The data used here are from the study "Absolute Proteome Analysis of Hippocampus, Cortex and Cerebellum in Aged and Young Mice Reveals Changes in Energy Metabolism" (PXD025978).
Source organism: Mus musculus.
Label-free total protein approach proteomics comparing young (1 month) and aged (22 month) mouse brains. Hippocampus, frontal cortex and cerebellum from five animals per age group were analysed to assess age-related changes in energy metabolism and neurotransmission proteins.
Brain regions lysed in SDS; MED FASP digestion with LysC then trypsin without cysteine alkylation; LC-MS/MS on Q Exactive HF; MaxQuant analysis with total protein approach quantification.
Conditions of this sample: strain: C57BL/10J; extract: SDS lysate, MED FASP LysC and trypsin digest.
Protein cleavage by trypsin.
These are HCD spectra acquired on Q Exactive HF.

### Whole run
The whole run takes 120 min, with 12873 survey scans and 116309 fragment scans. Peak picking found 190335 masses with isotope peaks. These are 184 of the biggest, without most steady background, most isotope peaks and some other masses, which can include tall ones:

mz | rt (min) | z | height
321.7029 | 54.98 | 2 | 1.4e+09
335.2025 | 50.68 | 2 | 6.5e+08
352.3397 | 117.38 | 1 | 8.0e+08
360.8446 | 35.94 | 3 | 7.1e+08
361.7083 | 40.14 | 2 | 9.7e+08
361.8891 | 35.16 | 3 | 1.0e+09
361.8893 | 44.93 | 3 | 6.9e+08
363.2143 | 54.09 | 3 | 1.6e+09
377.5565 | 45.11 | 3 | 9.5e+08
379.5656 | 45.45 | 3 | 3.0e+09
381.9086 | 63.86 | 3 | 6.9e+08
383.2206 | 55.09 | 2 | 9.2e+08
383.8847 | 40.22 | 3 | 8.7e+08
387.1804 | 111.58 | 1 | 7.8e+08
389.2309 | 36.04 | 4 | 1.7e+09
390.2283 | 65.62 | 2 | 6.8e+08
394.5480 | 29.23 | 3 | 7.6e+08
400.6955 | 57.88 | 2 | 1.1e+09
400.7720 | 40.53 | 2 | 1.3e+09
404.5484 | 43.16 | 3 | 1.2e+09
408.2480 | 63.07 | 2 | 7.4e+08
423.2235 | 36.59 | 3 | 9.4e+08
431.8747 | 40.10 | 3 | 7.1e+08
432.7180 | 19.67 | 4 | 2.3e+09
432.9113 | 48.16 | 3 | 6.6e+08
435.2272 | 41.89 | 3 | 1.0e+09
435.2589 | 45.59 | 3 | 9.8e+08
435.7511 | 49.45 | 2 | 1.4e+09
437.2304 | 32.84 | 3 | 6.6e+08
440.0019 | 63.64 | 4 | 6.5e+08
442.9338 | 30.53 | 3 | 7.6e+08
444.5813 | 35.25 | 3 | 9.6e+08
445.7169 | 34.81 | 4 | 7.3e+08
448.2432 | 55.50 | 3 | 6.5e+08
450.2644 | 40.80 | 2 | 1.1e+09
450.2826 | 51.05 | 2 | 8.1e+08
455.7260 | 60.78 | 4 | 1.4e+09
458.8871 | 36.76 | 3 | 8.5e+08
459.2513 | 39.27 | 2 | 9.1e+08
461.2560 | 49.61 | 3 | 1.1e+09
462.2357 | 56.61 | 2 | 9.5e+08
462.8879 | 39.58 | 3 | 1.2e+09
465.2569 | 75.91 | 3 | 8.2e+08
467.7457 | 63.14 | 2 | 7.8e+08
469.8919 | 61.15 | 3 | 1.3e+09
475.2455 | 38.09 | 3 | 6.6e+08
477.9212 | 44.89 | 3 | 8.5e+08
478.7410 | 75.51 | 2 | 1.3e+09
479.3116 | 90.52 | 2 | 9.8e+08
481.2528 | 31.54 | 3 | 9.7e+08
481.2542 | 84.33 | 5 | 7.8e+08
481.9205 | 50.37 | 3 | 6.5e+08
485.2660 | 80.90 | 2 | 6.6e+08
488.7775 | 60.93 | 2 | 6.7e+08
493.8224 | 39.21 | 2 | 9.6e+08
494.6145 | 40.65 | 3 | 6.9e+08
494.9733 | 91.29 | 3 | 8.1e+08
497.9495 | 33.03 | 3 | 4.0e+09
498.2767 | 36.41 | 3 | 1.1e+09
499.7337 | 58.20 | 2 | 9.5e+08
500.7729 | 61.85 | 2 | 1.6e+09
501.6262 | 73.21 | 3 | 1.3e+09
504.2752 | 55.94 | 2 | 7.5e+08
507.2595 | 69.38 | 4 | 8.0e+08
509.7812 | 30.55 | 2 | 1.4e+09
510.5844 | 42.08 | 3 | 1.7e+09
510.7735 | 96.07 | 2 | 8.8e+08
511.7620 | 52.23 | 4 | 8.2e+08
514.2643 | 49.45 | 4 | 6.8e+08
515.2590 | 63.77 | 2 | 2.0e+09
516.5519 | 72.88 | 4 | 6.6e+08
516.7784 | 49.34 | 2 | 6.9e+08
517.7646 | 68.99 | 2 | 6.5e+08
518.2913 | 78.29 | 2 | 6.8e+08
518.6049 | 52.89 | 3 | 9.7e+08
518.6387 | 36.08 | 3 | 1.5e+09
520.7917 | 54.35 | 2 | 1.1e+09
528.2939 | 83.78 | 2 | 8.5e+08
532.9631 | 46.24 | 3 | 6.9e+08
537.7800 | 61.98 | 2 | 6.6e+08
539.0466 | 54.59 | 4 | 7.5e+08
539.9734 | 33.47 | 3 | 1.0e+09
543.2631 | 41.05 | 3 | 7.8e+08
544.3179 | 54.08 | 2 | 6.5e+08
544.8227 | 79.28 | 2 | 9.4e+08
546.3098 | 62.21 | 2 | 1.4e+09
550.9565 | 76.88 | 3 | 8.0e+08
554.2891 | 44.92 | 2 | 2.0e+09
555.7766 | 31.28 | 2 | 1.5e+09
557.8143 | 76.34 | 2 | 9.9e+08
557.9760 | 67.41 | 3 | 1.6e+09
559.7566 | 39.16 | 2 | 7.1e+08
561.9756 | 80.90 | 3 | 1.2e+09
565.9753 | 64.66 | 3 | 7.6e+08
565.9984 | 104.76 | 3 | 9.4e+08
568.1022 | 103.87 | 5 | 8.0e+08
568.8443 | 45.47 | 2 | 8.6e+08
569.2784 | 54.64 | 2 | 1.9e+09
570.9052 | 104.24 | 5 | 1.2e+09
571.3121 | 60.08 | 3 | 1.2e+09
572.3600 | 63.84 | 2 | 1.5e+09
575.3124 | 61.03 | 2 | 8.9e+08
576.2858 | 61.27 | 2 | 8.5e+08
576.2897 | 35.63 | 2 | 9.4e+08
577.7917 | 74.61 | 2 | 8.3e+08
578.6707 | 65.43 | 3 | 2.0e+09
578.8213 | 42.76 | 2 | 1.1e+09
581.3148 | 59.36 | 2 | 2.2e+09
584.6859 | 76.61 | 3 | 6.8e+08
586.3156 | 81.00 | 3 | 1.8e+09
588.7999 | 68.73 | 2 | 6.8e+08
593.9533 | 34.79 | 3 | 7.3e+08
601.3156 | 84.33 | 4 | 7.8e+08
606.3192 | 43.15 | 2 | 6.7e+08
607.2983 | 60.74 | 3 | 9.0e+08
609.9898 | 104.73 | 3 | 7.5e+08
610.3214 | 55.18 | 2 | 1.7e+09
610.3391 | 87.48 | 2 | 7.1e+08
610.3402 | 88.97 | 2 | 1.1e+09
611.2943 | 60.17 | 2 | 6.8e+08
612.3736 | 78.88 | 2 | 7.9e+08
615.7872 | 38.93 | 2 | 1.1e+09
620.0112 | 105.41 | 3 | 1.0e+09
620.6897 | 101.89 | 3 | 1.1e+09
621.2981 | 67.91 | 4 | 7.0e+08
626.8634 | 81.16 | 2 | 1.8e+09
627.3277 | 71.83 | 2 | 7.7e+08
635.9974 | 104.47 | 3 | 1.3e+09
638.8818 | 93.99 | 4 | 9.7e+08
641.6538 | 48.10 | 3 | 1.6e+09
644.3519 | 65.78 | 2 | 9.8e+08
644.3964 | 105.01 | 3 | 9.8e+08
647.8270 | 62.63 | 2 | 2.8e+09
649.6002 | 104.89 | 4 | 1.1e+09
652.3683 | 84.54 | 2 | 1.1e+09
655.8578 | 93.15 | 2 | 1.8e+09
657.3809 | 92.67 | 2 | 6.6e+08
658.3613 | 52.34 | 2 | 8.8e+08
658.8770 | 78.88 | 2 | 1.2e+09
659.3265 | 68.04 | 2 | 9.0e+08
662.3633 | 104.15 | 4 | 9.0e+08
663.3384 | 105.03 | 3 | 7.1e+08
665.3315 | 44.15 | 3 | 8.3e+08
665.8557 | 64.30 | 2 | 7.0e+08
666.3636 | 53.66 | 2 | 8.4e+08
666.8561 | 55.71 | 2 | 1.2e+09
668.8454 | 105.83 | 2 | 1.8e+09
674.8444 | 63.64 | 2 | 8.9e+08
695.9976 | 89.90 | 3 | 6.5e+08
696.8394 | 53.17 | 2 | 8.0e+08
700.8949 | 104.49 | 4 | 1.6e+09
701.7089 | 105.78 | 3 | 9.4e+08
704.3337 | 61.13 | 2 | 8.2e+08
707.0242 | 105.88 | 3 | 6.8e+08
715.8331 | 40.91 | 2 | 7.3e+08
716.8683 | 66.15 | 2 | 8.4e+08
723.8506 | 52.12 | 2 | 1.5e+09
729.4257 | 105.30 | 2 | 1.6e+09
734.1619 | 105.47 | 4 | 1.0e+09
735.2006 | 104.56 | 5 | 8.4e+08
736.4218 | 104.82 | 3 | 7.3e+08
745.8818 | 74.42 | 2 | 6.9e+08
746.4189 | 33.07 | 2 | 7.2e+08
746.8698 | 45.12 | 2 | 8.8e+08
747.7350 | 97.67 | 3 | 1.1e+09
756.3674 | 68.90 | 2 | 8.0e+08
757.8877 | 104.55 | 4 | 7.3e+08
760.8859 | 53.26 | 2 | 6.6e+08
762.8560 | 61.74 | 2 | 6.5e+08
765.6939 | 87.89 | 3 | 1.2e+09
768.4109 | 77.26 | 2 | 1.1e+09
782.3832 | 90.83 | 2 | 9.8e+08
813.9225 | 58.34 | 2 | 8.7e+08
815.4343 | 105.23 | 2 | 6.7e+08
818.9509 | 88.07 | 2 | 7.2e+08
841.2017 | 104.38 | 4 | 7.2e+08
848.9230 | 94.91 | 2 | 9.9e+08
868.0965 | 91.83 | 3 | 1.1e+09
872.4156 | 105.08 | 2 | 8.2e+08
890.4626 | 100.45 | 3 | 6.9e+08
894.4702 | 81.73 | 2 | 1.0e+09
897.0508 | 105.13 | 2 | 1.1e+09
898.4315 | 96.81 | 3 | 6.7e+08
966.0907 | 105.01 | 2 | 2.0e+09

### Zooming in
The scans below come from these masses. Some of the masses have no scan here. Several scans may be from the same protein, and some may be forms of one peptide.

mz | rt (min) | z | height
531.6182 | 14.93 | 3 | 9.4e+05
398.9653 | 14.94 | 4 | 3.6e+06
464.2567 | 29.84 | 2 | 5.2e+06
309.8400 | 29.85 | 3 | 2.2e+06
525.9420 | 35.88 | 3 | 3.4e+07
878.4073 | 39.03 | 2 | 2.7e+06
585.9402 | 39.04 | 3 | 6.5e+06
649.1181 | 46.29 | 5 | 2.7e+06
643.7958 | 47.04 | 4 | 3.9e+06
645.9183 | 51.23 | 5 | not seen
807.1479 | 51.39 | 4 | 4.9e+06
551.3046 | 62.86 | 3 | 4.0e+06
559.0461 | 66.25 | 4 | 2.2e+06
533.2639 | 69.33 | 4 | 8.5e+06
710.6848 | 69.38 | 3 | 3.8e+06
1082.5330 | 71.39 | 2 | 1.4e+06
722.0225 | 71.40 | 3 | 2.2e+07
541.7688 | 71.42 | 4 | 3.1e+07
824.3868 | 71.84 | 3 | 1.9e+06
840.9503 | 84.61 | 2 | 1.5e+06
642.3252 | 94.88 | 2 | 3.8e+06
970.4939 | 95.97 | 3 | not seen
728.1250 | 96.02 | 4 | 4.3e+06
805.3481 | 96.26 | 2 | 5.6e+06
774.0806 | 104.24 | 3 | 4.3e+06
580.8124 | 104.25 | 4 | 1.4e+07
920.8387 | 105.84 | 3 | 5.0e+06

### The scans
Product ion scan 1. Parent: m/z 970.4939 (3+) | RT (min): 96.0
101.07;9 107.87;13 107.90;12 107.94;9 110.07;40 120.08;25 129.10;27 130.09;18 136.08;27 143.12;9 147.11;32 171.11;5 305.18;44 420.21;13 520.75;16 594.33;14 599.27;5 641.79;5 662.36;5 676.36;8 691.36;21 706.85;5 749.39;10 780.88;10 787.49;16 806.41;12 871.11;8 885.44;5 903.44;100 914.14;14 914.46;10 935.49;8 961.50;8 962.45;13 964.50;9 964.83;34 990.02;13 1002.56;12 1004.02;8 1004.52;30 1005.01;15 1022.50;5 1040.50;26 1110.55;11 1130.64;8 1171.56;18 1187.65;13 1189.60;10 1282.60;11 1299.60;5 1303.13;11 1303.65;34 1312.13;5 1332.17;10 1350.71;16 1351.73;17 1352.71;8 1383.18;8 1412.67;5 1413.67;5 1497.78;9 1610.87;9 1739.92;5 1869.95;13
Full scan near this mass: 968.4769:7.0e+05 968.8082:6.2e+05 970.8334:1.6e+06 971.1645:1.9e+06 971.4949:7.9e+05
Interpretation: GIVTRLFSQQGYFLQMHPDGTIDGTK
Confidence in the match: 99%
From: Fibroblast growth factor 12 (Fgf12, P61329)
Matched peaks: 101.07 immonium Q, 110.07 immonium H, 120.08 immonium F, 129.10 y1-H2O, 130.09 y1-NH3, 136.08 immonium Y, 143.12 a2, 147.11 y1, 171.11 b2, 305.18 y3, 420.21 y4, 520.75 y10++, 594.33 b11++, 599.27 internal PDGTID, 641.79 y12-NH3++, 691.36 y7, 706.85 y13++, 749.39 b13++, 787.49 b7, 885.44 y9-H2O, 903.44 y9, 935.49 b16++, 964.50 p-H2O+++, 964.83 p-NH3+++, 1002.56 b9, 1004.02 b17++, 1022.50 y10-H2O, 1040.50 y10, 1130.64 b10, 1171.56 y11, 1187.65 b11, 1299.60 y12, 1303.13 b23++, 1312.13 y23-NH3++, 1350.71 b12, 1412.67 y13, 1413.67 y13 isotope, 1497.78 b13, 1610.87 b14, 1869.95 b16

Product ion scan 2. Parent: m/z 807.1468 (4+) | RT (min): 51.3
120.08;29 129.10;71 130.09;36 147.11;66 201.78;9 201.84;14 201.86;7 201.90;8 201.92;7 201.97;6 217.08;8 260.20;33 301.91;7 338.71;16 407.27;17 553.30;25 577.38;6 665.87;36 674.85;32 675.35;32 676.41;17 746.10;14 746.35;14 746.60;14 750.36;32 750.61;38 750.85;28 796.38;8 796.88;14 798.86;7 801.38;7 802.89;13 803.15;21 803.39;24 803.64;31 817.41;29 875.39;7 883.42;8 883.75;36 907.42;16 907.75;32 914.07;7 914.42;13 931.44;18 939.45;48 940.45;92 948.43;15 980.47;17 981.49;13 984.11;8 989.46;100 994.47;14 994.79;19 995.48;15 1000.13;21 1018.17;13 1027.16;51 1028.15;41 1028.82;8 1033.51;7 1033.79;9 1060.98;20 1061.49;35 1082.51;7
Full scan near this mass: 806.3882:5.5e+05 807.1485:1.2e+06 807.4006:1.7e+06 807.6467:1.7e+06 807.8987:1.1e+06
Interpretation: VKPPRPRAPESDMGDEDQDQERDAVFLK
Confidence in the match: 90%
From: Band 4.1-like protein 1 (Epb41l1, Q9Z2H5)
Matched peaks: 120.08 immonium F, 129.10 y1-H2O, 130.09 y1-NH3, 147.11 y1, 217.08 internal ES, 260.20 y2, 407.27 y3, 553.30 y9++, 577.38 y5, 665.87 b12++, 674.85 y11++, 675.35 y11++ isotope, 796.88 y13++, 802.89 p-NH3++++, 817.41 b15++, 883.42 y23+++, 883.75 b23+++, 907.42 b24+++, 907.75 b24+++ isotope, 939.45 b17++, 940.45 b25+++, 948.43 y16++, 989.46 b26+++, 994.47 b18-H2O++, 1000.13 y26+++, 1027.16 b27+++, 1060.98 b19++, 1061.49 b19++ isotope

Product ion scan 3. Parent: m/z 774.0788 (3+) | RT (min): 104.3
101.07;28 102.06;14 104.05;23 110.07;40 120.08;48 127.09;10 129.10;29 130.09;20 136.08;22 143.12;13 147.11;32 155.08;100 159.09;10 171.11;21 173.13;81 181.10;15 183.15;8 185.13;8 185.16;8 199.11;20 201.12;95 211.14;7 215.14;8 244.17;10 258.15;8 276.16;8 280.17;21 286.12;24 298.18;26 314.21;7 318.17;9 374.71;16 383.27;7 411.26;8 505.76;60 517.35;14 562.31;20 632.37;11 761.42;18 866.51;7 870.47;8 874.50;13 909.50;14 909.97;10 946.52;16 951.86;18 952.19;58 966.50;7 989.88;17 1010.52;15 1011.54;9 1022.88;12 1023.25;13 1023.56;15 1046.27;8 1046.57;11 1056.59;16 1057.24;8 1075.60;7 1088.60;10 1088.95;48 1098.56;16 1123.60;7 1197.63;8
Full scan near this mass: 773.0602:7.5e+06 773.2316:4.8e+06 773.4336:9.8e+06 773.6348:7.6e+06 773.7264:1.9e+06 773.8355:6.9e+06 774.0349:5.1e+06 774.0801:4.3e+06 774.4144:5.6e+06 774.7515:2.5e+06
Interpretation: HGRGQVLFDLVCEHLNLLEK
Confidence in the match: 99%
From: Band 4.1-like protein 1 (Epb41l1, Q9Z2H5)
Matched peaks: 101.07 immonium Q, 102.06 immonium E, 110.07 immonium H, 120.08 immonium F, 129.10 y1-H2O, 130.09 y1-NH3, 147.11 y1, 258.15 y2-H2O, 276.16 y2, 318.17 b6++, 374.71 b7++, 505.76 b9++, 562.31 b10++, 866.51 y7, 909.97 b16++, 966.50 b17++, 1010.52 b9, 1098.56 y9, 1123.60 b10, 1197.63 y10

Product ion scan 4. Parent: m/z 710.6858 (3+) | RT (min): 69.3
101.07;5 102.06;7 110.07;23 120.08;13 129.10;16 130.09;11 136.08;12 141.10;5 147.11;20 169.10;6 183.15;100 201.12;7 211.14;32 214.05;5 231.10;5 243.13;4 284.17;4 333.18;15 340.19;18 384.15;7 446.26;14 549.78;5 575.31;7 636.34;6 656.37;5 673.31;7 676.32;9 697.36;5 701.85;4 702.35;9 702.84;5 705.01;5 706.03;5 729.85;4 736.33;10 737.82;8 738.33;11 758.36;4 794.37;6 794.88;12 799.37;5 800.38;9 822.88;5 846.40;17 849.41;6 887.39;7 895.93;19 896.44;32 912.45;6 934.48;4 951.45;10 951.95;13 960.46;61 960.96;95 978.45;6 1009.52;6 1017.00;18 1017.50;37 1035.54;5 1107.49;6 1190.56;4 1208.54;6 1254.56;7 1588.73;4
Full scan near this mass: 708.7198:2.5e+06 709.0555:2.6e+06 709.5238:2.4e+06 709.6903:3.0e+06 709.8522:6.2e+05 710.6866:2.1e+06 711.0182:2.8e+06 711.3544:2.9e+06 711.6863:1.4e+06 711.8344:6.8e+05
Interpretation: PIEVCMYREPSLHEIGEK
Confidence in the match: 99%
From: Fibroblast growth factor 12 (Fgf12, P61329)
Matched peaks: 102.06 immonium E, 110.07 immonium H, 129.10 y1-H2O, 130.09 y1-NH3, 136.08 immonium Y, 147.11 y1, 183.15 a2, 201.12 internal SL, 211.14 b2, 243.13 internal IE, 333.18 y3, 340.19 b3, 446.26 y4, 575.31 y5, 673.31 b6, 705.01 p-NH3+++, 846.40 y14++, 895.93 y15++, 896.44 y15++ isotope, 951.45 y16-H2O++, 951.95 y16-NH3++, 960.46 y16++, 960.96 y16++ isotope, 1009.52 y9, 1017.00 y17++, 1017.50 y17++ isotope

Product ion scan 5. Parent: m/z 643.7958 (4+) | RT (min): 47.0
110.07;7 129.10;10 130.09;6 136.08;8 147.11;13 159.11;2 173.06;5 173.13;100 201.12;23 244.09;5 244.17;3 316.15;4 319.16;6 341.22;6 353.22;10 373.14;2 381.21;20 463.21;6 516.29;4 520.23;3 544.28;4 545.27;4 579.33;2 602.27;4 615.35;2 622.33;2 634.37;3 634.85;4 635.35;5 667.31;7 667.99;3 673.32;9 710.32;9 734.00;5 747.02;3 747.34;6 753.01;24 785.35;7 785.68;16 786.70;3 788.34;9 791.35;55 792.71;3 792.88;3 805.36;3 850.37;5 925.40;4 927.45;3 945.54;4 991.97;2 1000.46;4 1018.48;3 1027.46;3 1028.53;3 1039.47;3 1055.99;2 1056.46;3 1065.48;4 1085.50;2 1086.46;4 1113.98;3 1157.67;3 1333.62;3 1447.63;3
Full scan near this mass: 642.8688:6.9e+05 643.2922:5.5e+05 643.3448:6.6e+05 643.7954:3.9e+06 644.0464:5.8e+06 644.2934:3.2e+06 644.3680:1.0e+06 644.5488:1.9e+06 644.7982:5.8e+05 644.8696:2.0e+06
Interpretation: SLDGAEFSRPASVSENHDAGPEGDK
Confidence in the match: 99%
From: Band 4.1-like protein 1 (Epb41l1, Q9Z2H5)
Matched peaks: 110.07 immonium H, 129.10 y1-H2O, 130.09 y1-NH3, 147.11 y1, 173.06 internal DG, 173.13 a2, 201.12 b2, 244.09 internal EN, 316.15 b3, 319.16 y3, 373.14 internal DGAE, 463.21 y9++, 520.23 y10++, 602.27 y6, 667.31 y19+++, 673.32 y7, 710.32 y20+++, 734.00 y21+++, 753.01 y22+++, 788.34 y8, 791.35 y23+++, 805.36 y16++, 925.40 y9, 1000.46 y19++, 1055.99 y20-H2O++, 1056.46 y20-NH3++

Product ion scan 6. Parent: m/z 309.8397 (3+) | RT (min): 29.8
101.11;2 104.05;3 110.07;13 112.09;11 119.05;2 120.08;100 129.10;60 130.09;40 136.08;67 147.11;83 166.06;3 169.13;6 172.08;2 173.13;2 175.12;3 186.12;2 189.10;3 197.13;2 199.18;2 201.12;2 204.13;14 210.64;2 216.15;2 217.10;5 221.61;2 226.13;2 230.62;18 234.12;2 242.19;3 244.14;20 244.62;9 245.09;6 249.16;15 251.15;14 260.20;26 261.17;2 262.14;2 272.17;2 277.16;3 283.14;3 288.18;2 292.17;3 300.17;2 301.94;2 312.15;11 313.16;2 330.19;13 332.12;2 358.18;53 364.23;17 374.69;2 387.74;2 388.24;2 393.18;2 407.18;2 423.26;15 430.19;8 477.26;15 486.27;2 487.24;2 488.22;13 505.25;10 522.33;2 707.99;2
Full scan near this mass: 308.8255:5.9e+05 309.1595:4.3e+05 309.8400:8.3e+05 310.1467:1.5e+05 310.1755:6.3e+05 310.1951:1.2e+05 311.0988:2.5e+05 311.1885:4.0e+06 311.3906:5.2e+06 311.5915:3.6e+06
Interpretation: RSNFYIK
Confidence in the match: 98%
From: Band 4.1-like protein 1 (Epb41l1, Q9Z2H5) (or a close relative)
Matched peaks: 101.11 immonium K, 112.09 immonium R-NH3, 120.08 immonium F, 129.10 y1-H2O, 130.09 y1-NH3, 136.08 immonium Y, 147.11 y1, 216.15 a2, 226.13 b2-H2O, 242.19 y2-H2O, 244.14 b2, 244.62 b4-NH3++, 260.20 y2, 277.16 y4-NH3++, 330.19 a3, 358.18 b3, 423.26 y3, 477.26 a4, 487.24 b4-H2O, 488.22 b4-NH3, 505.25 b4

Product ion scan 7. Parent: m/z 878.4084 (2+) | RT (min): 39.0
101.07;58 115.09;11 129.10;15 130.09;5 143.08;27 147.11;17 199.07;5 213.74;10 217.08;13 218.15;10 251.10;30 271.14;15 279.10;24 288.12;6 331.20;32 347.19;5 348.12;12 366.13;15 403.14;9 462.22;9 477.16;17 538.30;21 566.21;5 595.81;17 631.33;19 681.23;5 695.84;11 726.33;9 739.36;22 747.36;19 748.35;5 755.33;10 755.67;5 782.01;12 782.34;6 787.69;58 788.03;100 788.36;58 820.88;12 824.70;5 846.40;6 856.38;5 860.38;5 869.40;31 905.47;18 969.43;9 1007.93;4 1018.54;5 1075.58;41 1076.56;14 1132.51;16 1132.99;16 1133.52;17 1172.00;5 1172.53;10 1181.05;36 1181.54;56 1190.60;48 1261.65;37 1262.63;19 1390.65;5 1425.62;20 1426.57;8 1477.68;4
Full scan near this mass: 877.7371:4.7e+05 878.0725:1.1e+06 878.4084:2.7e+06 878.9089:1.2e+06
Interpretation: DYSEADGLSERTTPSK
Confidence in the match: 99%
From: Band 4.1-like protein 1 (Epb41l1, Q9Z2H5)
Matched peaks: 129.10 y1-H2O, 130.09 y1-NH3, 147.11 y1, 251.10 a2, 279.10 b2, 288.12 internal SEA, 331.20 y3, 348.12 b3-H2O, 366.13 b3, 403.14 internal SEAD, 477.16 b4-H2O, 538.30 y10++, 566.21 b5, 595.81 y11++, 631.33 y12++, 681.23 b6, 695.84 y13++, 739.36 y14++, 820.88 y15++, 869.40 p-H2O++, 905.47 y8, 1018.54 y9, 1075.58 y10, 1190.60 y11, 1261.65 y12, 1425.62 b13

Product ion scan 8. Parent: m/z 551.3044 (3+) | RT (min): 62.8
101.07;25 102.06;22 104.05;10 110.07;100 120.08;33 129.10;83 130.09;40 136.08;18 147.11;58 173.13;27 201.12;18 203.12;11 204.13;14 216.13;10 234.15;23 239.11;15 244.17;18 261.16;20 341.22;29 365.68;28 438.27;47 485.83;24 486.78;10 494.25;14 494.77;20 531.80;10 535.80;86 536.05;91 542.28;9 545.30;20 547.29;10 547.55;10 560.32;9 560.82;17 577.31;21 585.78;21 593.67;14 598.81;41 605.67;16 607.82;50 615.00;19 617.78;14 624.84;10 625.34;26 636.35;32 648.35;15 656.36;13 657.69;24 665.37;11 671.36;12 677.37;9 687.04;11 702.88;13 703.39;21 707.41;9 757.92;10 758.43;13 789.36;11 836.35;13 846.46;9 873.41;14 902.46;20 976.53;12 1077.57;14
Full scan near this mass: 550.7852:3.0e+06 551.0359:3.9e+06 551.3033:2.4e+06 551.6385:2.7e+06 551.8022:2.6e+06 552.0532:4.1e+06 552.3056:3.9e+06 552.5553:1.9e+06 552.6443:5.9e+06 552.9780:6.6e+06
Interpretation: HTFFRLVSPEPPPK
Confidence in the match: 99%
From: Band 4.1-like protein 1 (Epb41l1, Q9Z2H5)
Matched peaks: 102.06 immonium E, 110.07 immonium H, 120.08 immonium F, 129.10 y1-H2O, 130.09 y1-NH3, 147.11 y1, 239.11 b2, 244.17 y2, 341.22 y3, 438.27 y4, 494.77 b8++, 545.30 p-H2O+++, 598.81 b10-H2O++, 607.82 b10++, 656.36 b11++, 707.41 y12++, 757.92 y13++, 758.43 y13++ isotope

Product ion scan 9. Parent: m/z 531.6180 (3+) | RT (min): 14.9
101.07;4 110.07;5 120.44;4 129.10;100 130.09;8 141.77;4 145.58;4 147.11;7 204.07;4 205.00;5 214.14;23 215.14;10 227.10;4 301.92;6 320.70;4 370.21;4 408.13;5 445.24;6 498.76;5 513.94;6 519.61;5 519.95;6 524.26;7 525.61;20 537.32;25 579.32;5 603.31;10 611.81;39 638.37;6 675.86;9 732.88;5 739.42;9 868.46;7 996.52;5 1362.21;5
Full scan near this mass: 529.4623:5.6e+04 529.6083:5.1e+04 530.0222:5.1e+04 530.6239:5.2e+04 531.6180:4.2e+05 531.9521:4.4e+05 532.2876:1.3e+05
Interpretation: ELKPEQETTPRHK
Confidence in the match: 99%
From: Band 4.1-like protein 1 (Epb41l1, Q9Z2H5)
Matched peaks: 101.07 immonium Q, 110.07 immonium H, 129.10 y1-H2O, 130.09 y1-NH3, 147.11 y1, 215.14 a2, 227.10 internal PE, 370.21 y6++, 525.61 p-H2O+++, 537.32 y4, 611.81 y10++, 638.37 y5, 675.86 y11++, 739.42 y6, 868.46 y7, 996.52 y8

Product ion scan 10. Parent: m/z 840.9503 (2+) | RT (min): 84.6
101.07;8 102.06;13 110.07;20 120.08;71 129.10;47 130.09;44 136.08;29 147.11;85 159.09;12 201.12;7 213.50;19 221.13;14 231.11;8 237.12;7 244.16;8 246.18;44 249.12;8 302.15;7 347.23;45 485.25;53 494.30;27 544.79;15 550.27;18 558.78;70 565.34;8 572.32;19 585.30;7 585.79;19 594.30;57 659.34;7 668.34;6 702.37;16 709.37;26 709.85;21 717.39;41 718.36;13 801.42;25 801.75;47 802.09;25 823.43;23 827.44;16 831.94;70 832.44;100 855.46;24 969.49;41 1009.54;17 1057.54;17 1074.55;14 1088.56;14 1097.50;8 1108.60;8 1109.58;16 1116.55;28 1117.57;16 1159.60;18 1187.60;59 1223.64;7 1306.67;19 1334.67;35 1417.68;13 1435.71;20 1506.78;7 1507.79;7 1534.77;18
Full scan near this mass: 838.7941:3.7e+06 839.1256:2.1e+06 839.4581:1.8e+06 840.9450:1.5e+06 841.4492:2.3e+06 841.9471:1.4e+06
Interpretation: QIRSSPWNFAFTVK
Confidence in the match: 99%
From: Band 4.1-like protein 1 (Epb41l1, Q9Z2H5)
Matched peaks: 101.07 a1, 120.08 immonium F, 129.10 y1-H2O, 130.09 y1-NH3, 147.11 y1, 159.09 immonium W, 201.12 internal TV, 221.13 internal FT-CO, 231.11 internal FT-H2O, 246.18 y2, 249.12 internal FT, 347.23 y3, 485.25 b8++, 494.30 y4, 550.27 b9-NH3++, 558.78 b9++, 565.34 y5, 572.32 b5, 585.30 b10-H2O++, 585.79 b10-NH3++, 594.30 b10++, 709.37 b12-H2O++, 709.85 b12-NH3++, 718.36 b12++, 831.94 p-H2O++, 832.44 p-NH3++, 855.46 b7, 969.49 b8, 1088.56 a9, 1109.58 y9, 1116.55 b9, 1159.60 a10, 1187.60 b10, 1306.67 a11, 1334.67 b11, 1417.68 b12-H2O, 1435.71 b12, 1534.77 b13

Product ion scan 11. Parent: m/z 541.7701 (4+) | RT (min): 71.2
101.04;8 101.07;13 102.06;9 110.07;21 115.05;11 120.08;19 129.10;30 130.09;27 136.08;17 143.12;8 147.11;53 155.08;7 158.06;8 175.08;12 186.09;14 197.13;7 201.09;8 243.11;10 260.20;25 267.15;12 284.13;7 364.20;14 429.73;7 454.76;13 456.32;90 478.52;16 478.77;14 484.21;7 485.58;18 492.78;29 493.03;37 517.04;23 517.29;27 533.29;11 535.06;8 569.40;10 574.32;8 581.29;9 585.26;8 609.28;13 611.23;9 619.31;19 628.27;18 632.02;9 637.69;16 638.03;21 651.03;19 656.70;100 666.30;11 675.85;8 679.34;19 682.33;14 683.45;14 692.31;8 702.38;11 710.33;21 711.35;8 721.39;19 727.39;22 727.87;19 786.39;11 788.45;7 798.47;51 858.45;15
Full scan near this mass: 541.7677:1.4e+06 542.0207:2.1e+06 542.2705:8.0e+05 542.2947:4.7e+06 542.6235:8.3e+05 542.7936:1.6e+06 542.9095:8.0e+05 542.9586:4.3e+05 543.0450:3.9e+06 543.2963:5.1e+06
Interpretation: TYRGMTPGEAEIHFLENAK
Confidence in the match: 90%
From: Band 4.1-like protein 1 (Epb41l1, Q9Z2H5)
Matched peaks: 102.06 immonium E, 110.07 immonium H, 120.08 immonium F, 129.10 y1-H2O, 130.09 y1-NH3, 136.08 immonium Y, 147.11 y1, 284.13 internal PGE, 429.73 y7++, 485.58 y13+++, 574.32 y5, 581.29 a5, 609.28 b5, 679.34 y12++, 682.33 a6, 692.31 b6-H2O, 710.33 b6, 721.39 y6, 727.87 y13++, 858.45 y7

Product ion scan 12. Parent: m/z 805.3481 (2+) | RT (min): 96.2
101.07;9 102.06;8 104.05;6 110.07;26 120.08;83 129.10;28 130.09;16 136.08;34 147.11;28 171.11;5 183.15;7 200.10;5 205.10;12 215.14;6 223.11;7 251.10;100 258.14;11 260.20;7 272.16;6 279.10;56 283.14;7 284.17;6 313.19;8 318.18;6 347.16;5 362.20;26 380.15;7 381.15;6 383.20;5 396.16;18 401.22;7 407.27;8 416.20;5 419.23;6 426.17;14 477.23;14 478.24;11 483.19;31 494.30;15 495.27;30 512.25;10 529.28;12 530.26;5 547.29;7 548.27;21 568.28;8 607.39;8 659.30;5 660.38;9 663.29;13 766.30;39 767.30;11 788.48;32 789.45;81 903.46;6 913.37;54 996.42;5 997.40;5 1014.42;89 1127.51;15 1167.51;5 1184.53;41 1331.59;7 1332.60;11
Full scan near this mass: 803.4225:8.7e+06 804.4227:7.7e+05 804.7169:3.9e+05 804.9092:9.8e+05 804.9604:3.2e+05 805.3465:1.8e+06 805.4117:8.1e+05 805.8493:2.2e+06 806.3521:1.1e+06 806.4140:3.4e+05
Interpretation: DYFGLTFCDADSQK
Confidence in the match: 99%
From: Band 4.1-like protein 1 (Epb41l1, Q9Z2H5)
Matched peaks: 101.07 immonium Q, 120.08 immonium F, 129.10 y1-H2O, 130.09 y1-NH3, 136.08 immonium Y, 147.11 y1, 171.11 internal GL, 205.10 internal FG, 215.14 internal LT, 251.10 a2, 258.14 y2-NH3, 272.16 internal GLT, 279.10 b2, 318.18 internal FGL, 362.20 y3, 419.23 internal FGLT, 426.17 b3, 477.23 y4, 483.19 b4, 548.27 y5, 663.29 y6, 766.30 y7, 913.37 y8, 996.42 y9-H2O, 997.40 y9-NH3, 1014.42 y9, 1127.51 y10, 1167.51 y11-NH3, 1184.53 y11, 1331.59 y12, 1332.60 y12 isotope

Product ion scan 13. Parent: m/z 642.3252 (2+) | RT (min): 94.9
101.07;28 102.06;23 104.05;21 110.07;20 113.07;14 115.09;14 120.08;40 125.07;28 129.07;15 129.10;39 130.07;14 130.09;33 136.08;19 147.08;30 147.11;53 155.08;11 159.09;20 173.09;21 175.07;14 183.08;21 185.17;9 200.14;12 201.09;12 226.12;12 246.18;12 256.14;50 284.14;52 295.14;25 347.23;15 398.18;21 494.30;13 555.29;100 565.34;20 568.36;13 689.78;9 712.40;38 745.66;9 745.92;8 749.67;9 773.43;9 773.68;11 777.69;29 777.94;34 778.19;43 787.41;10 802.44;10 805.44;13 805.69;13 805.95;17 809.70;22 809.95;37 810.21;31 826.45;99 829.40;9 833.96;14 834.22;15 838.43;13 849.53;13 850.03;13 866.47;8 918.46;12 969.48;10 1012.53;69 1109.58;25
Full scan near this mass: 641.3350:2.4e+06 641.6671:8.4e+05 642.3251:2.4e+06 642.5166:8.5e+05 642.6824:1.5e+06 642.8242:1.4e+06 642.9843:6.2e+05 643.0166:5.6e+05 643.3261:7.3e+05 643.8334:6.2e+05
Against scan 10, this peptide measures about 397.25 Da lighter. Recurring here: that scan's y1, y2, y3, y4, y5 and y9. Shifted by that mass: scan 10's b5 to 175.07 (b2 here).
Interpretation: SSPWNFAFTVK
Confidence in the match: 99%
From: Band 4.1-like protein 1 (Epb41l1, Q9Z2H5)
Matched peaks: 120.08 immonium F, 129.10 y1-H2O, 130.09 y1-NH3, 147.08 a2, 147.11 y1, 159.09 immonium W, 175.07 b2, 246.18 y2, 347.23 y3, 398.18 internal PWN, 494.30 y4, 555.29 y9++, 565.34 y5, 712.40 y6, 826.45 y7, 1012.53 y8, 1109.58 y9

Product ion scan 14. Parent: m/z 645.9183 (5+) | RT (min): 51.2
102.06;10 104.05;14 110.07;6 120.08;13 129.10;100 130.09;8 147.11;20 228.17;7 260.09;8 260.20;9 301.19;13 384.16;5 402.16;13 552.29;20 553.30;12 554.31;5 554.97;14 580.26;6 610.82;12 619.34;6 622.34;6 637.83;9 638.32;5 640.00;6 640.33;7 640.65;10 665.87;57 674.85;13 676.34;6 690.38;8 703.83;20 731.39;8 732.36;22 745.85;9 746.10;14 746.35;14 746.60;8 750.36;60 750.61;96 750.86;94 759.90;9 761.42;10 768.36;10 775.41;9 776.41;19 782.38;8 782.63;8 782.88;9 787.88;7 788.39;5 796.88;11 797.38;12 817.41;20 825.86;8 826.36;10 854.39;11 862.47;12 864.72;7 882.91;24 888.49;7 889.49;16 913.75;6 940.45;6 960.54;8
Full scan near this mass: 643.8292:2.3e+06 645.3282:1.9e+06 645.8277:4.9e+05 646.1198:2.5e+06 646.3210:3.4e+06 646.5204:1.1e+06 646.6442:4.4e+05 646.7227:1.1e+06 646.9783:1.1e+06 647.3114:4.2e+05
Same neutral mass as scan 2, at another charge and at about the same time. The peaks in common include scan 2's b12++, b15++, b25+++, y1, y2, y9++, y11++ and y13++.
Interpretation: VKPPRPRAPESDMGDEDQDQERDAVFLK
Confidence in the match: 90%
From: Band 4.1-like protein 1 (Epb41l1, Q9Z2H5)
Matched peaks: 102.06 immonium E, 104.05 immonium M, 120.08 immonium F, 129.10 y1-H2O, 130.09 y1-NH3, 147.11 y1, 228.17 b2, 260.20 y2, 553.30 y9++, 610.82 y10++, 665.87 b12++, 674.85 y11++, 731.39 b13++, 732.36 y12++, 759.90 b14++, 787.88 y13-H2O++, 796.88 y13++, 797.38 y13++ isotope, 817.41 b15++, 854.39 y14++, 882.91 y15++, 940.45 b25+++

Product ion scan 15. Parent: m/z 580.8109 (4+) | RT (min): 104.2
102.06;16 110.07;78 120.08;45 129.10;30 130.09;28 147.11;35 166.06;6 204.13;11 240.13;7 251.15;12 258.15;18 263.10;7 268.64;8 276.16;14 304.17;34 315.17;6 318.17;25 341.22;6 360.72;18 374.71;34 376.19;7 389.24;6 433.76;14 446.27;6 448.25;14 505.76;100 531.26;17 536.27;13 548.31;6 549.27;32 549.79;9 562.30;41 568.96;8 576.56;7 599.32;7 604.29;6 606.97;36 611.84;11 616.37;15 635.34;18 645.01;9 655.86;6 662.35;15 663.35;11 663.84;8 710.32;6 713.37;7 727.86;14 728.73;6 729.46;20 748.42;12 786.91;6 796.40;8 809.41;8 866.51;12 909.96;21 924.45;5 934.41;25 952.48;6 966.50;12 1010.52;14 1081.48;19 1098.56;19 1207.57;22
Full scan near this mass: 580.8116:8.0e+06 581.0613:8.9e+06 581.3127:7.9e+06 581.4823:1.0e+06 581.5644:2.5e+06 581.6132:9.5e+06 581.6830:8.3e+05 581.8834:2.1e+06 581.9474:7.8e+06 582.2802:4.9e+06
Same neutral mass as scan 3, in a different charge state and at about the same time. The peaks in common include scan 3's b9++, b10++, b16++, b17++, y1, y2, y7 and y9.
Interpretation: HGRGQVLFDLVCEHLNLLEK
Confidence in the match: 99%
From: Band 4.1-like protein 1 (Epb41l1, Q9Z2H5)
Matched peaks: 102.06 immonium E, 110.07 immonium H, 120.08 immonium F, 129.10 y1-H2O, 130.09 y1-NH3, 147.11 y1, 251.15 internal HL, 258.15 y2-H2O, 263.10 internal FD, 268.64 b5++, 276.16 y2, 318.17 b6++, 341.22 internal QVL, 374.71 b7++, 376.19 internal LFD, 389.24 y3, 433.76 y7++, 448.25 b8++, 505.76 b9++, 531.26 b14+++, 536.27 b5, 549.79 y9++, 562.30 b10++, 568.96 b15+++, 576.56 p-NH3++++, 599.32 y10++, 606.97 b16+++, 611.84 b11++, 616.37 y5, 635.34 b6, 655.86 y11++, 663.35 b12++, 713.37 y12++, 727.86 b13++, 748.42 b7, 786.91 y13++, 796.40 b14++, 866.51 y7, 909.96 b16++, 966.50 b17++, 1010.52 b9, 1098.56 y9

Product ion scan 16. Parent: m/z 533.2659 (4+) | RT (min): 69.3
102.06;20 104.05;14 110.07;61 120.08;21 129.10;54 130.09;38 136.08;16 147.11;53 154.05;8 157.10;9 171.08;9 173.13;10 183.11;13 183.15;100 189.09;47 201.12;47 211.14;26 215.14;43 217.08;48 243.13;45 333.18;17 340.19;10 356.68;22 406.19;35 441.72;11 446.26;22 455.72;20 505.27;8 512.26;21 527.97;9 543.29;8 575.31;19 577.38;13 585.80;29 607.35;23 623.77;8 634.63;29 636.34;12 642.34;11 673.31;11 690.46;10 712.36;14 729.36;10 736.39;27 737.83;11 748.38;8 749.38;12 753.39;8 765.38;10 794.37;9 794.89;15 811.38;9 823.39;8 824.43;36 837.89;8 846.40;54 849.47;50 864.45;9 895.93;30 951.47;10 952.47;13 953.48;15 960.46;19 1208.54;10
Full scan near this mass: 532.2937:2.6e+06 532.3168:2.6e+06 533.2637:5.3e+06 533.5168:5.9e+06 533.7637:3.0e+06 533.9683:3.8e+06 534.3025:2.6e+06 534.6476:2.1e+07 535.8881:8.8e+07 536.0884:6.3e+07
The same neutral mass as scan 4, at another charge and at about the same time. Recurring here: scan 4's b6, y1, y3, y4, y5, y14++, y15++ and y16++.
Interpretation: PIEVCMYREPSLHEIGEK
Confidence in the match: 99%
From: Fibroblast growth factor 12 (Fgf12, P61329)
Matched peaks: 102.06 immonium E, 104.05 immonium M, 110.07 immonium H, 129.10 y1-H2O, 130.09 y1-NH3, 136.08 immonium Y, 147.11 y1, 183.15 a2, 211.14 b2, 333.18 y3, 340.19 b3, 356.68 y6++, 446.26 y4, 505.27 y9++, 575.31 y5, 673.31 b6, 712.36 y6, 794.89 y13++, 846.40 y14++, 895.93 y15++, 960.46 y16++

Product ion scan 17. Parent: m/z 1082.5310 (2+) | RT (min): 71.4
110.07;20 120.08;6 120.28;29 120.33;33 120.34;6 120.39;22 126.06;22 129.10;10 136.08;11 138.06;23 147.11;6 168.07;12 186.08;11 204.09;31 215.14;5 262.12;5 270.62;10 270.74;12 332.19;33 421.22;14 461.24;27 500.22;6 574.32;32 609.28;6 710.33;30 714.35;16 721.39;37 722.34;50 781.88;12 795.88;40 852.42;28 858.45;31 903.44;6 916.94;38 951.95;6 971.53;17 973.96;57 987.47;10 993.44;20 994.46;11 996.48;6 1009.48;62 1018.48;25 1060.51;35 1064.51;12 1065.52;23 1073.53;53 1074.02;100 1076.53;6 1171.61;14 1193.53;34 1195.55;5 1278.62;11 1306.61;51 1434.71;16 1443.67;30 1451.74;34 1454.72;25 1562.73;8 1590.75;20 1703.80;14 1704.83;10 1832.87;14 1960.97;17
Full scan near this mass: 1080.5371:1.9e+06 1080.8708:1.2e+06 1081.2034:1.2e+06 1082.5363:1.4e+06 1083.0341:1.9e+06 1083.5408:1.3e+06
Same neutral mass as scan 11, at another charge and at about the same time. Shared peaks include that scan's b5, b6, y1, y5, y6 and y7.
Interpretation: TYRGMTPGEAEIHFLENAK
Confidence in the match: 99%
From: Band 4.1-like protein 1 (Epb41l1, Q9Z2H5)
Matched peaks: 110.07 immonium H, 120.08 immonium F, 129.10 y1-H2O, 136.08 immonium Y, 147.11 y1, 332.19 y3, 421.22 b3, 461.24 y4, 574.32 y5, 609.28 b5, 710.33 b6, 721.39 y6, 722.34 b13++, 795.88 b14++, 852.42 b15++, 858.45 y7, 916.94 b16++, 971.53 y8, 973.96 b17++, 993.44 b9, 1009.48 b18++, 1073.53 p-H2O++, 1074.02 p-NH3++, 1171.61 y10, 1193.53 b11, 1278.62 a12, 1306.61 b12, 1443.67 b13, 1454.72 y13, 1590.75 b14, 1703.80 b15, 1832.87 b16

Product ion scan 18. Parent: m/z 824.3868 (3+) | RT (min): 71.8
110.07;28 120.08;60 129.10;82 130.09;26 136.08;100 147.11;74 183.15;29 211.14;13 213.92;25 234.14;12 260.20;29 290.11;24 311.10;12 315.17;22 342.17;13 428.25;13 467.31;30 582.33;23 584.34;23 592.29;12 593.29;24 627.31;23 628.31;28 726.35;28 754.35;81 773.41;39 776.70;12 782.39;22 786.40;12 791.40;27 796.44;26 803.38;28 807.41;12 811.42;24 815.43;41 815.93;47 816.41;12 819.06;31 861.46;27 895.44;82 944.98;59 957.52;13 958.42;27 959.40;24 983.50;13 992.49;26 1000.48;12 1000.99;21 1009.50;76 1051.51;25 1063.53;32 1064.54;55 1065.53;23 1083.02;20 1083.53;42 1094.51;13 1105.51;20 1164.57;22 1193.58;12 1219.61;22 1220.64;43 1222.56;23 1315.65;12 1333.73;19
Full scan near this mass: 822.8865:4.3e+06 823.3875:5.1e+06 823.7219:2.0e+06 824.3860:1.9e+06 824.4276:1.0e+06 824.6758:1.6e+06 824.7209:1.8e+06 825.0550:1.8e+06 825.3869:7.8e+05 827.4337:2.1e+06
Interpretation: unassigned

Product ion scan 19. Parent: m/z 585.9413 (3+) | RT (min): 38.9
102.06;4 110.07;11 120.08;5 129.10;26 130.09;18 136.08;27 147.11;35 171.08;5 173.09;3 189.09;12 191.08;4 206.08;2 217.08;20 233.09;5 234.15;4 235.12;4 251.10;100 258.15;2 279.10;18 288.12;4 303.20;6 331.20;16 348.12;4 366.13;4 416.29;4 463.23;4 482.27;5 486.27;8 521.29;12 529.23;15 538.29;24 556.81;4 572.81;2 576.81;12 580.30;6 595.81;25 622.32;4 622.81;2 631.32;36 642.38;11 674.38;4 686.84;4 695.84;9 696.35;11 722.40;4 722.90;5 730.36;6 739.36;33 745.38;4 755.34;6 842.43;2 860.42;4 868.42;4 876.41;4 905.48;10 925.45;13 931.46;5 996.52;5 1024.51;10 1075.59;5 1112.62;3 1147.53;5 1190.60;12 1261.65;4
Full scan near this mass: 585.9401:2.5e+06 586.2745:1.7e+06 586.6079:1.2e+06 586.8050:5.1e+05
The same neutral mass as scan 7, in a different charge state and at about the same time. The peaks in common include scan 7's y8, y10++, y11, y11++, y12, y12++, y13++ and y14++.
Interpretation: DYSEADGLSERTTPSK
Confidence in the match: 99%
From: Band 4.1-like protein 1 (Epb41l1, Q9Z2H5)
Matched peaks: 102.06 immonium E, 129.10 y1-H2O, 130.09 y1-NH3, 136.08 immonium Y, 147.11 y1, 189.09 internal SE-CO, 217.08 internal SE, 234.15 y2, 251.10 a2, 258.15 y5-H2O++, 279.10 b2, 288.12 internal SEA, 331.20 y3, 348.12 b3-H2O, 366.13 b3, 486.27 internal LSER, 538.29 y10++, 595.81 y11++, 622.32 y12-H2O++, 622.81 y12-NH3++, 631.32 y12++, 686.84 y13-H2O++, 695.84 y13++, 696.35 y13++ isotope, 730.36 y14-H2O++, 739.36 y14++, 905.48 y8, 1190.60 y11, 1261.65 y12

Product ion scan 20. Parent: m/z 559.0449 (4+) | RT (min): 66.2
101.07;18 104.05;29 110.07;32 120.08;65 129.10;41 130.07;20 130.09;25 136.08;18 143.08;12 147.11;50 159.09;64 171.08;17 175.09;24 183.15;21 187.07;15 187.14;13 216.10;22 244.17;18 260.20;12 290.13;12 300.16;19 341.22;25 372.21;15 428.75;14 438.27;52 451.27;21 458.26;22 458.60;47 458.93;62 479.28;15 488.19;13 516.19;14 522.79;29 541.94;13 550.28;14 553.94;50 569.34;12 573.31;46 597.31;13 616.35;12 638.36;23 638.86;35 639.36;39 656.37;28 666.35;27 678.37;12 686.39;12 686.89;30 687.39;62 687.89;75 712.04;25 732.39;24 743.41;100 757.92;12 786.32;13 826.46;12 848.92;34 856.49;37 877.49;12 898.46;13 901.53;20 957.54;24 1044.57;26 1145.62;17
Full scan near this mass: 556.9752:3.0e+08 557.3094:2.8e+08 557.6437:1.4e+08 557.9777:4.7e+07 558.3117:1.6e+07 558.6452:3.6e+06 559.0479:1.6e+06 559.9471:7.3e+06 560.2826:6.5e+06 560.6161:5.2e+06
Relative to scan 8, this peptide measures about 581.26 Da heavier. Shared peaks include scan 8's y1, y2, y3, y4 and y13++. Shifted by that mass, divided by the ion's charge: that scan's b10++ to 898.46 (b15++ here).
Interpretation: VCIEHHTFFRLVSPEPPPK
Confidence in the match: 90%
From: Band 4.1-like protein 1 (Epb41l1, Q9Z2H5)
Matched peaks: 110.07 immonium H, 120.08 immonium F, 129.10 y1-H2O, 130.09 y1-NH3, 147.11 y1, 175.09 a2, 244.17 y2, 341.22 y3, 438.27 y4, 550.28 y5-NH3, 712.04 y18+++, 757.92 y13++, 826.46 y14++, 898.46 b15++
Further peaks fit a co-eluting peptide: QSMWTSTISSHLATK, 3+, precursor 559.95. Ions: 216.10 b2, 569.34 y5, 656.37 y6, 743.41 y7, 856.49 y8, 957.54 y9, 1044.57 y10, 1145.62 y11

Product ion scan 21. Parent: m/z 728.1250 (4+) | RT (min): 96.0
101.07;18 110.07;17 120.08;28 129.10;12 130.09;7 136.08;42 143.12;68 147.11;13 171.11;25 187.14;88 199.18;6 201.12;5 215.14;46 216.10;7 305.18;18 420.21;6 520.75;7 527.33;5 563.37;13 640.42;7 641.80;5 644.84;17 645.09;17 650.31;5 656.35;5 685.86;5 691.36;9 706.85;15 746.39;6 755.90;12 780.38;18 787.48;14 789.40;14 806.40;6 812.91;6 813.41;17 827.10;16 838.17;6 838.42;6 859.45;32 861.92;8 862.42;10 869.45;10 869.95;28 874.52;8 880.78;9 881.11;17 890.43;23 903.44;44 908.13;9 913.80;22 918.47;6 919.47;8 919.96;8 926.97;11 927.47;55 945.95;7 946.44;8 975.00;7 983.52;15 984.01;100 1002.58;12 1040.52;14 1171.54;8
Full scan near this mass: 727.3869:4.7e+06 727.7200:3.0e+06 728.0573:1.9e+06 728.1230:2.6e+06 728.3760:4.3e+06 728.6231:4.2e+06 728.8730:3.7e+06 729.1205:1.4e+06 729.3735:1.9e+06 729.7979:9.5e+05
The same neutral mass as scan 1, at another charge and at about the same time. Shared peaks include scan 1's y3, y4, y7, y9, y10, y10++, y11 and y13++.
Interpretation: GIVTRLFSQQGYFLQMHPDGTIDGTK
Confidence in the match: 99%
From: Fibroblast growth factor 12 (Fgf12, P61329)
Matched peaks: 101.07 immonium Q, 110.07 immonium H, 120.08 immonium F, 129.10 y1-H2O, 130.09 y1-NH3, 136.08 immonium Y, 143.12 a2, 147.11 y1, 171.11 b2, 187.14 internal TI-CO, 201.12 internal VT, 215.14 internal TI, 216.10 internal SQ, 305.18 y3, 420.21 y4, 520.75 y10++, 527.33 b5, 640.42 b6, 641.80 y12-NH3++, 650.31 y12++, 691.36 y7, 706.85 y13++, 780.38 y14++, 787.48 b7, 806.40 y8, 861.92 y15++, 862.42 y15++ isotope, 874.52 b8, 880.78 y23+++, 881.11 y23+++ isotope, 890.43 y16++, 903.44 y9, 913.80 y24+++, 926.97 b16-NH3++, 945.95 y17-NH3++, 1002.58 b9, 1040.52 y10, 1171.54 y11

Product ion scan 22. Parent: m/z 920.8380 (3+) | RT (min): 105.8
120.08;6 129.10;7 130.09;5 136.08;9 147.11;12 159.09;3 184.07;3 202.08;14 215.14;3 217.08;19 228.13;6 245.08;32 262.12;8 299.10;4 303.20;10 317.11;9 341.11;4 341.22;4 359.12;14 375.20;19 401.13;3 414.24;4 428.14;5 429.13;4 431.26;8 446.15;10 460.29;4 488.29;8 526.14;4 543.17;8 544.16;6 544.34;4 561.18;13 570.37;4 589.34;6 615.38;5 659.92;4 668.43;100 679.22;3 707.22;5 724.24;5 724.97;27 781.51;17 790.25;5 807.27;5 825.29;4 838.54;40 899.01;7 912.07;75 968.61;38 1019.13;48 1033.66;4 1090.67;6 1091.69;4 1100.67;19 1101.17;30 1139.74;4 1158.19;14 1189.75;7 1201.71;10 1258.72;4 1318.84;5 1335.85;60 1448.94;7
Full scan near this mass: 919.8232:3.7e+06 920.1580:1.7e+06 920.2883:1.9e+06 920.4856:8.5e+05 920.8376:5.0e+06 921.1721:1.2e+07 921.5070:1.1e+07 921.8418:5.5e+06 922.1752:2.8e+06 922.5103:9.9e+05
Interpretation: DENSDYTLFNLIPVGLRVVAIQGVK
Confidence in the match: 99%
From: Fibroblast growth factor 12 (Fgf12, P61329)
Matched peaks: 120.08 immonium F, 129.10 y1-H2O, 130.09 y1-NH3, 136.08 immonium Y, 147.11 y1, 184.07 internal NS-H2O, 202.08 internal NS, 215.14 internal TL, 217.08 a2, 228.13 internal NL, 245.08 b2, 262.12 internal FN, 299.10 internal NSD-H2O, 303.20 y3, 317.11 internal NSD, 341.11 b3-H2O, 341.22 internal NLI, 359.12 b3, 375.20 internal LFN, 414.24 y4-NH3, 428.14 b4-H2O, 429.13 b4-NH3, 431.26 y4, 446.15 b4, 488.29 internal LFNL, 543.17 b5-H2O, 544.16 b5-NH3, 544.34 y5, 561.18 b5, 570.37 y11++, 615.38 y6, 659.92 y13-NH3++, 668.43 y13++, 707.22 b6-NH3, 724.24 b6, 724.97 y14++, 781.51 y15++, 807.27 b7-H2O, 825.29 b7, 838.54 y16++, 912.07 y17++, 968.61 y18++, 1019.13 y19++, 1100.67 y20++, 1101.17 y20++ isotope, 1139.74 y11, 1158.19 y21++, 1201.71 y22++, 1258.72 y23++, 1318.84 y13-NH3, 1335.85 y13, 1448.94 y14

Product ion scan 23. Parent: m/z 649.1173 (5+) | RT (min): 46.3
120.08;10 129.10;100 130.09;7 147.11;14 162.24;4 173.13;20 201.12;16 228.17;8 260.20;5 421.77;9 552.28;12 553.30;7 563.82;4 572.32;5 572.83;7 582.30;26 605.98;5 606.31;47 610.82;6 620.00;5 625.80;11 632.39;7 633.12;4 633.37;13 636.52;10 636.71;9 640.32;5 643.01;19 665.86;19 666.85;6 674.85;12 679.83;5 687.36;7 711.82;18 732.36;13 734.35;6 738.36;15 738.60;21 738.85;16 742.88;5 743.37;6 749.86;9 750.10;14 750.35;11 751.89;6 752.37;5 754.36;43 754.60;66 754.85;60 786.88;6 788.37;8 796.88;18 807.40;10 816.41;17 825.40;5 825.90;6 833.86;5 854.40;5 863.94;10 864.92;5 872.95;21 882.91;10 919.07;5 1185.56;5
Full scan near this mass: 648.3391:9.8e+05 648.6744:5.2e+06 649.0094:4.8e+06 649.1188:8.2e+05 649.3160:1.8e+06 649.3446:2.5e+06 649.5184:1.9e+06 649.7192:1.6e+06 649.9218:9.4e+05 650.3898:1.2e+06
Against scan 2, the neutral mass is about 15.99 Da heavier. Recurring here: that scan's b12++, y1, y2, y9++, y11++ and y13++. Moved by the same mass, divided by the ion's charge: that scan's b15++ to 825.40.
Interpretation: VKPPRPRAPESDM[+15.9949]GDEDQDQERDAVFLK
Confidence in the match: 90%
From: Band 4.1-like protein 1 (Epb41l1, Q9Z2H5)
Matched peaks: 120.08 immonium F, 129.10 y1-H2O, 130.09 y1-NH3, 147.11 y1, 228.17 b2, 260.20 y2, 553.30 y9++, 610.82 y10++, 665.86 b12++, 674.85 y11++, 732.36 y12++, 788.37 y13-NH3++, 796.88 y13++, 816.41 b15-H2O++, 825.40 b15++, 825.90 b15++ isotope, 854.40 y14++, 882.91 y15++

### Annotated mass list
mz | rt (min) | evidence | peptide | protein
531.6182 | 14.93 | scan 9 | ELKPEQETTPRHK | Epb41l1
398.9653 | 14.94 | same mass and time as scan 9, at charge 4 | ELKPEQETTPRHK | Epb41l1
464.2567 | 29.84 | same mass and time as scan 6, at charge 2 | RSNFYIK | Epb41l1 (or a close relative)
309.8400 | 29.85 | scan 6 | RSNFYIK | Epb41l1 (or a close relative)
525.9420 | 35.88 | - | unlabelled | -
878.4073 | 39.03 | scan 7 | DYSEADGLSERTTPSK | Epb41l1
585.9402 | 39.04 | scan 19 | DYSEADGLSERTTPSK | Epb41l1
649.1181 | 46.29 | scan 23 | VKPPRPRAPESDM[+15.9949]GDEDQDQERDAVFLK | Epb41l1
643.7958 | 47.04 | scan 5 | SLDGAEFSRPASVSENHDAGPEGDK | Epb41l1
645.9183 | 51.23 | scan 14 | VKPPRPRAPESDMGDEDQDQERDAVFLK | Epb41l1
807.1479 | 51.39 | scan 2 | VKPPRPRAPESDMGDEDQDQERDAVFLK | Epb41l1
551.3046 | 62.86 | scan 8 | HTFFRLVSPEPPPK | Epb41l1
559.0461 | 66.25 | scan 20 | VCIEHHTFFRLVSPEPPPK | Epb41l1
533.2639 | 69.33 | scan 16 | PIEVCMYREPSLHEIGEK | Fgf12
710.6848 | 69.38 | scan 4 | PIEVCMYREPSLHEIGEK | Fgf12
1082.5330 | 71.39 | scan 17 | TYRGMTPGEAEIHFLENAK | Epb41l1
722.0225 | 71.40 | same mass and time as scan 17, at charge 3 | TYRGMTPGEAEIHFLENAK | Epb41l1
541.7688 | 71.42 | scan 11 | TYRGMTPGEAEIHFLENAK | Epb41l1
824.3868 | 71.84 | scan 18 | unlabelled | -
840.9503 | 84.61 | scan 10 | QIRSSPWNFAFTVK | Epb41l1
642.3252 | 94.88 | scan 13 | SSPWNFAFTVK | Epb41l1
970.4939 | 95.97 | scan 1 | GIVTRLFSQQGYFLQMHPDGTIDGTK | Fgf12
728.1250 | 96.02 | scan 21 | GIVTRLFSQQGYFLQMHPDGTIDGTK | Fgf12
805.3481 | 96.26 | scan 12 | DYFGLTFCDADSQK | Epb41l1
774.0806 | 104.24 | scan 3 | HGRGQVLFDLVCEHLNLLEK | Epb41l1
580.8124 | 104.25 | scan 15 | HGRGQVLFDLVCEHLNLLEK | Epb41l1
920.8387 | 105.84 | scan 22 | DENSDYTLFNLIPVGLRVVAIQGVK | Fgf12

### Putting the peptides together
- Scans 1, 4, 16, 21 and 22: 3 peptides of Fibroblast growth factor 12 (Fgf12, P61329). These scans cover residues 72-122 and 202-219 of its 243 residues.
- Scans 2, 3, 5, 6, 7, 8, 9, 10, 11, 12, 13, 14, 15, 17, 19, 20 and 23: 12 peptides of Band 4.1-like protein 1 (Epb41l1, Q9Z2H5). These scans cover residues 67-82, 116-149, 161-174, 260-278, 331-337, 366-384, 430-454, 481-493 and 568-595 of its 879 residues. 1 of the peptides could also come from a close relative.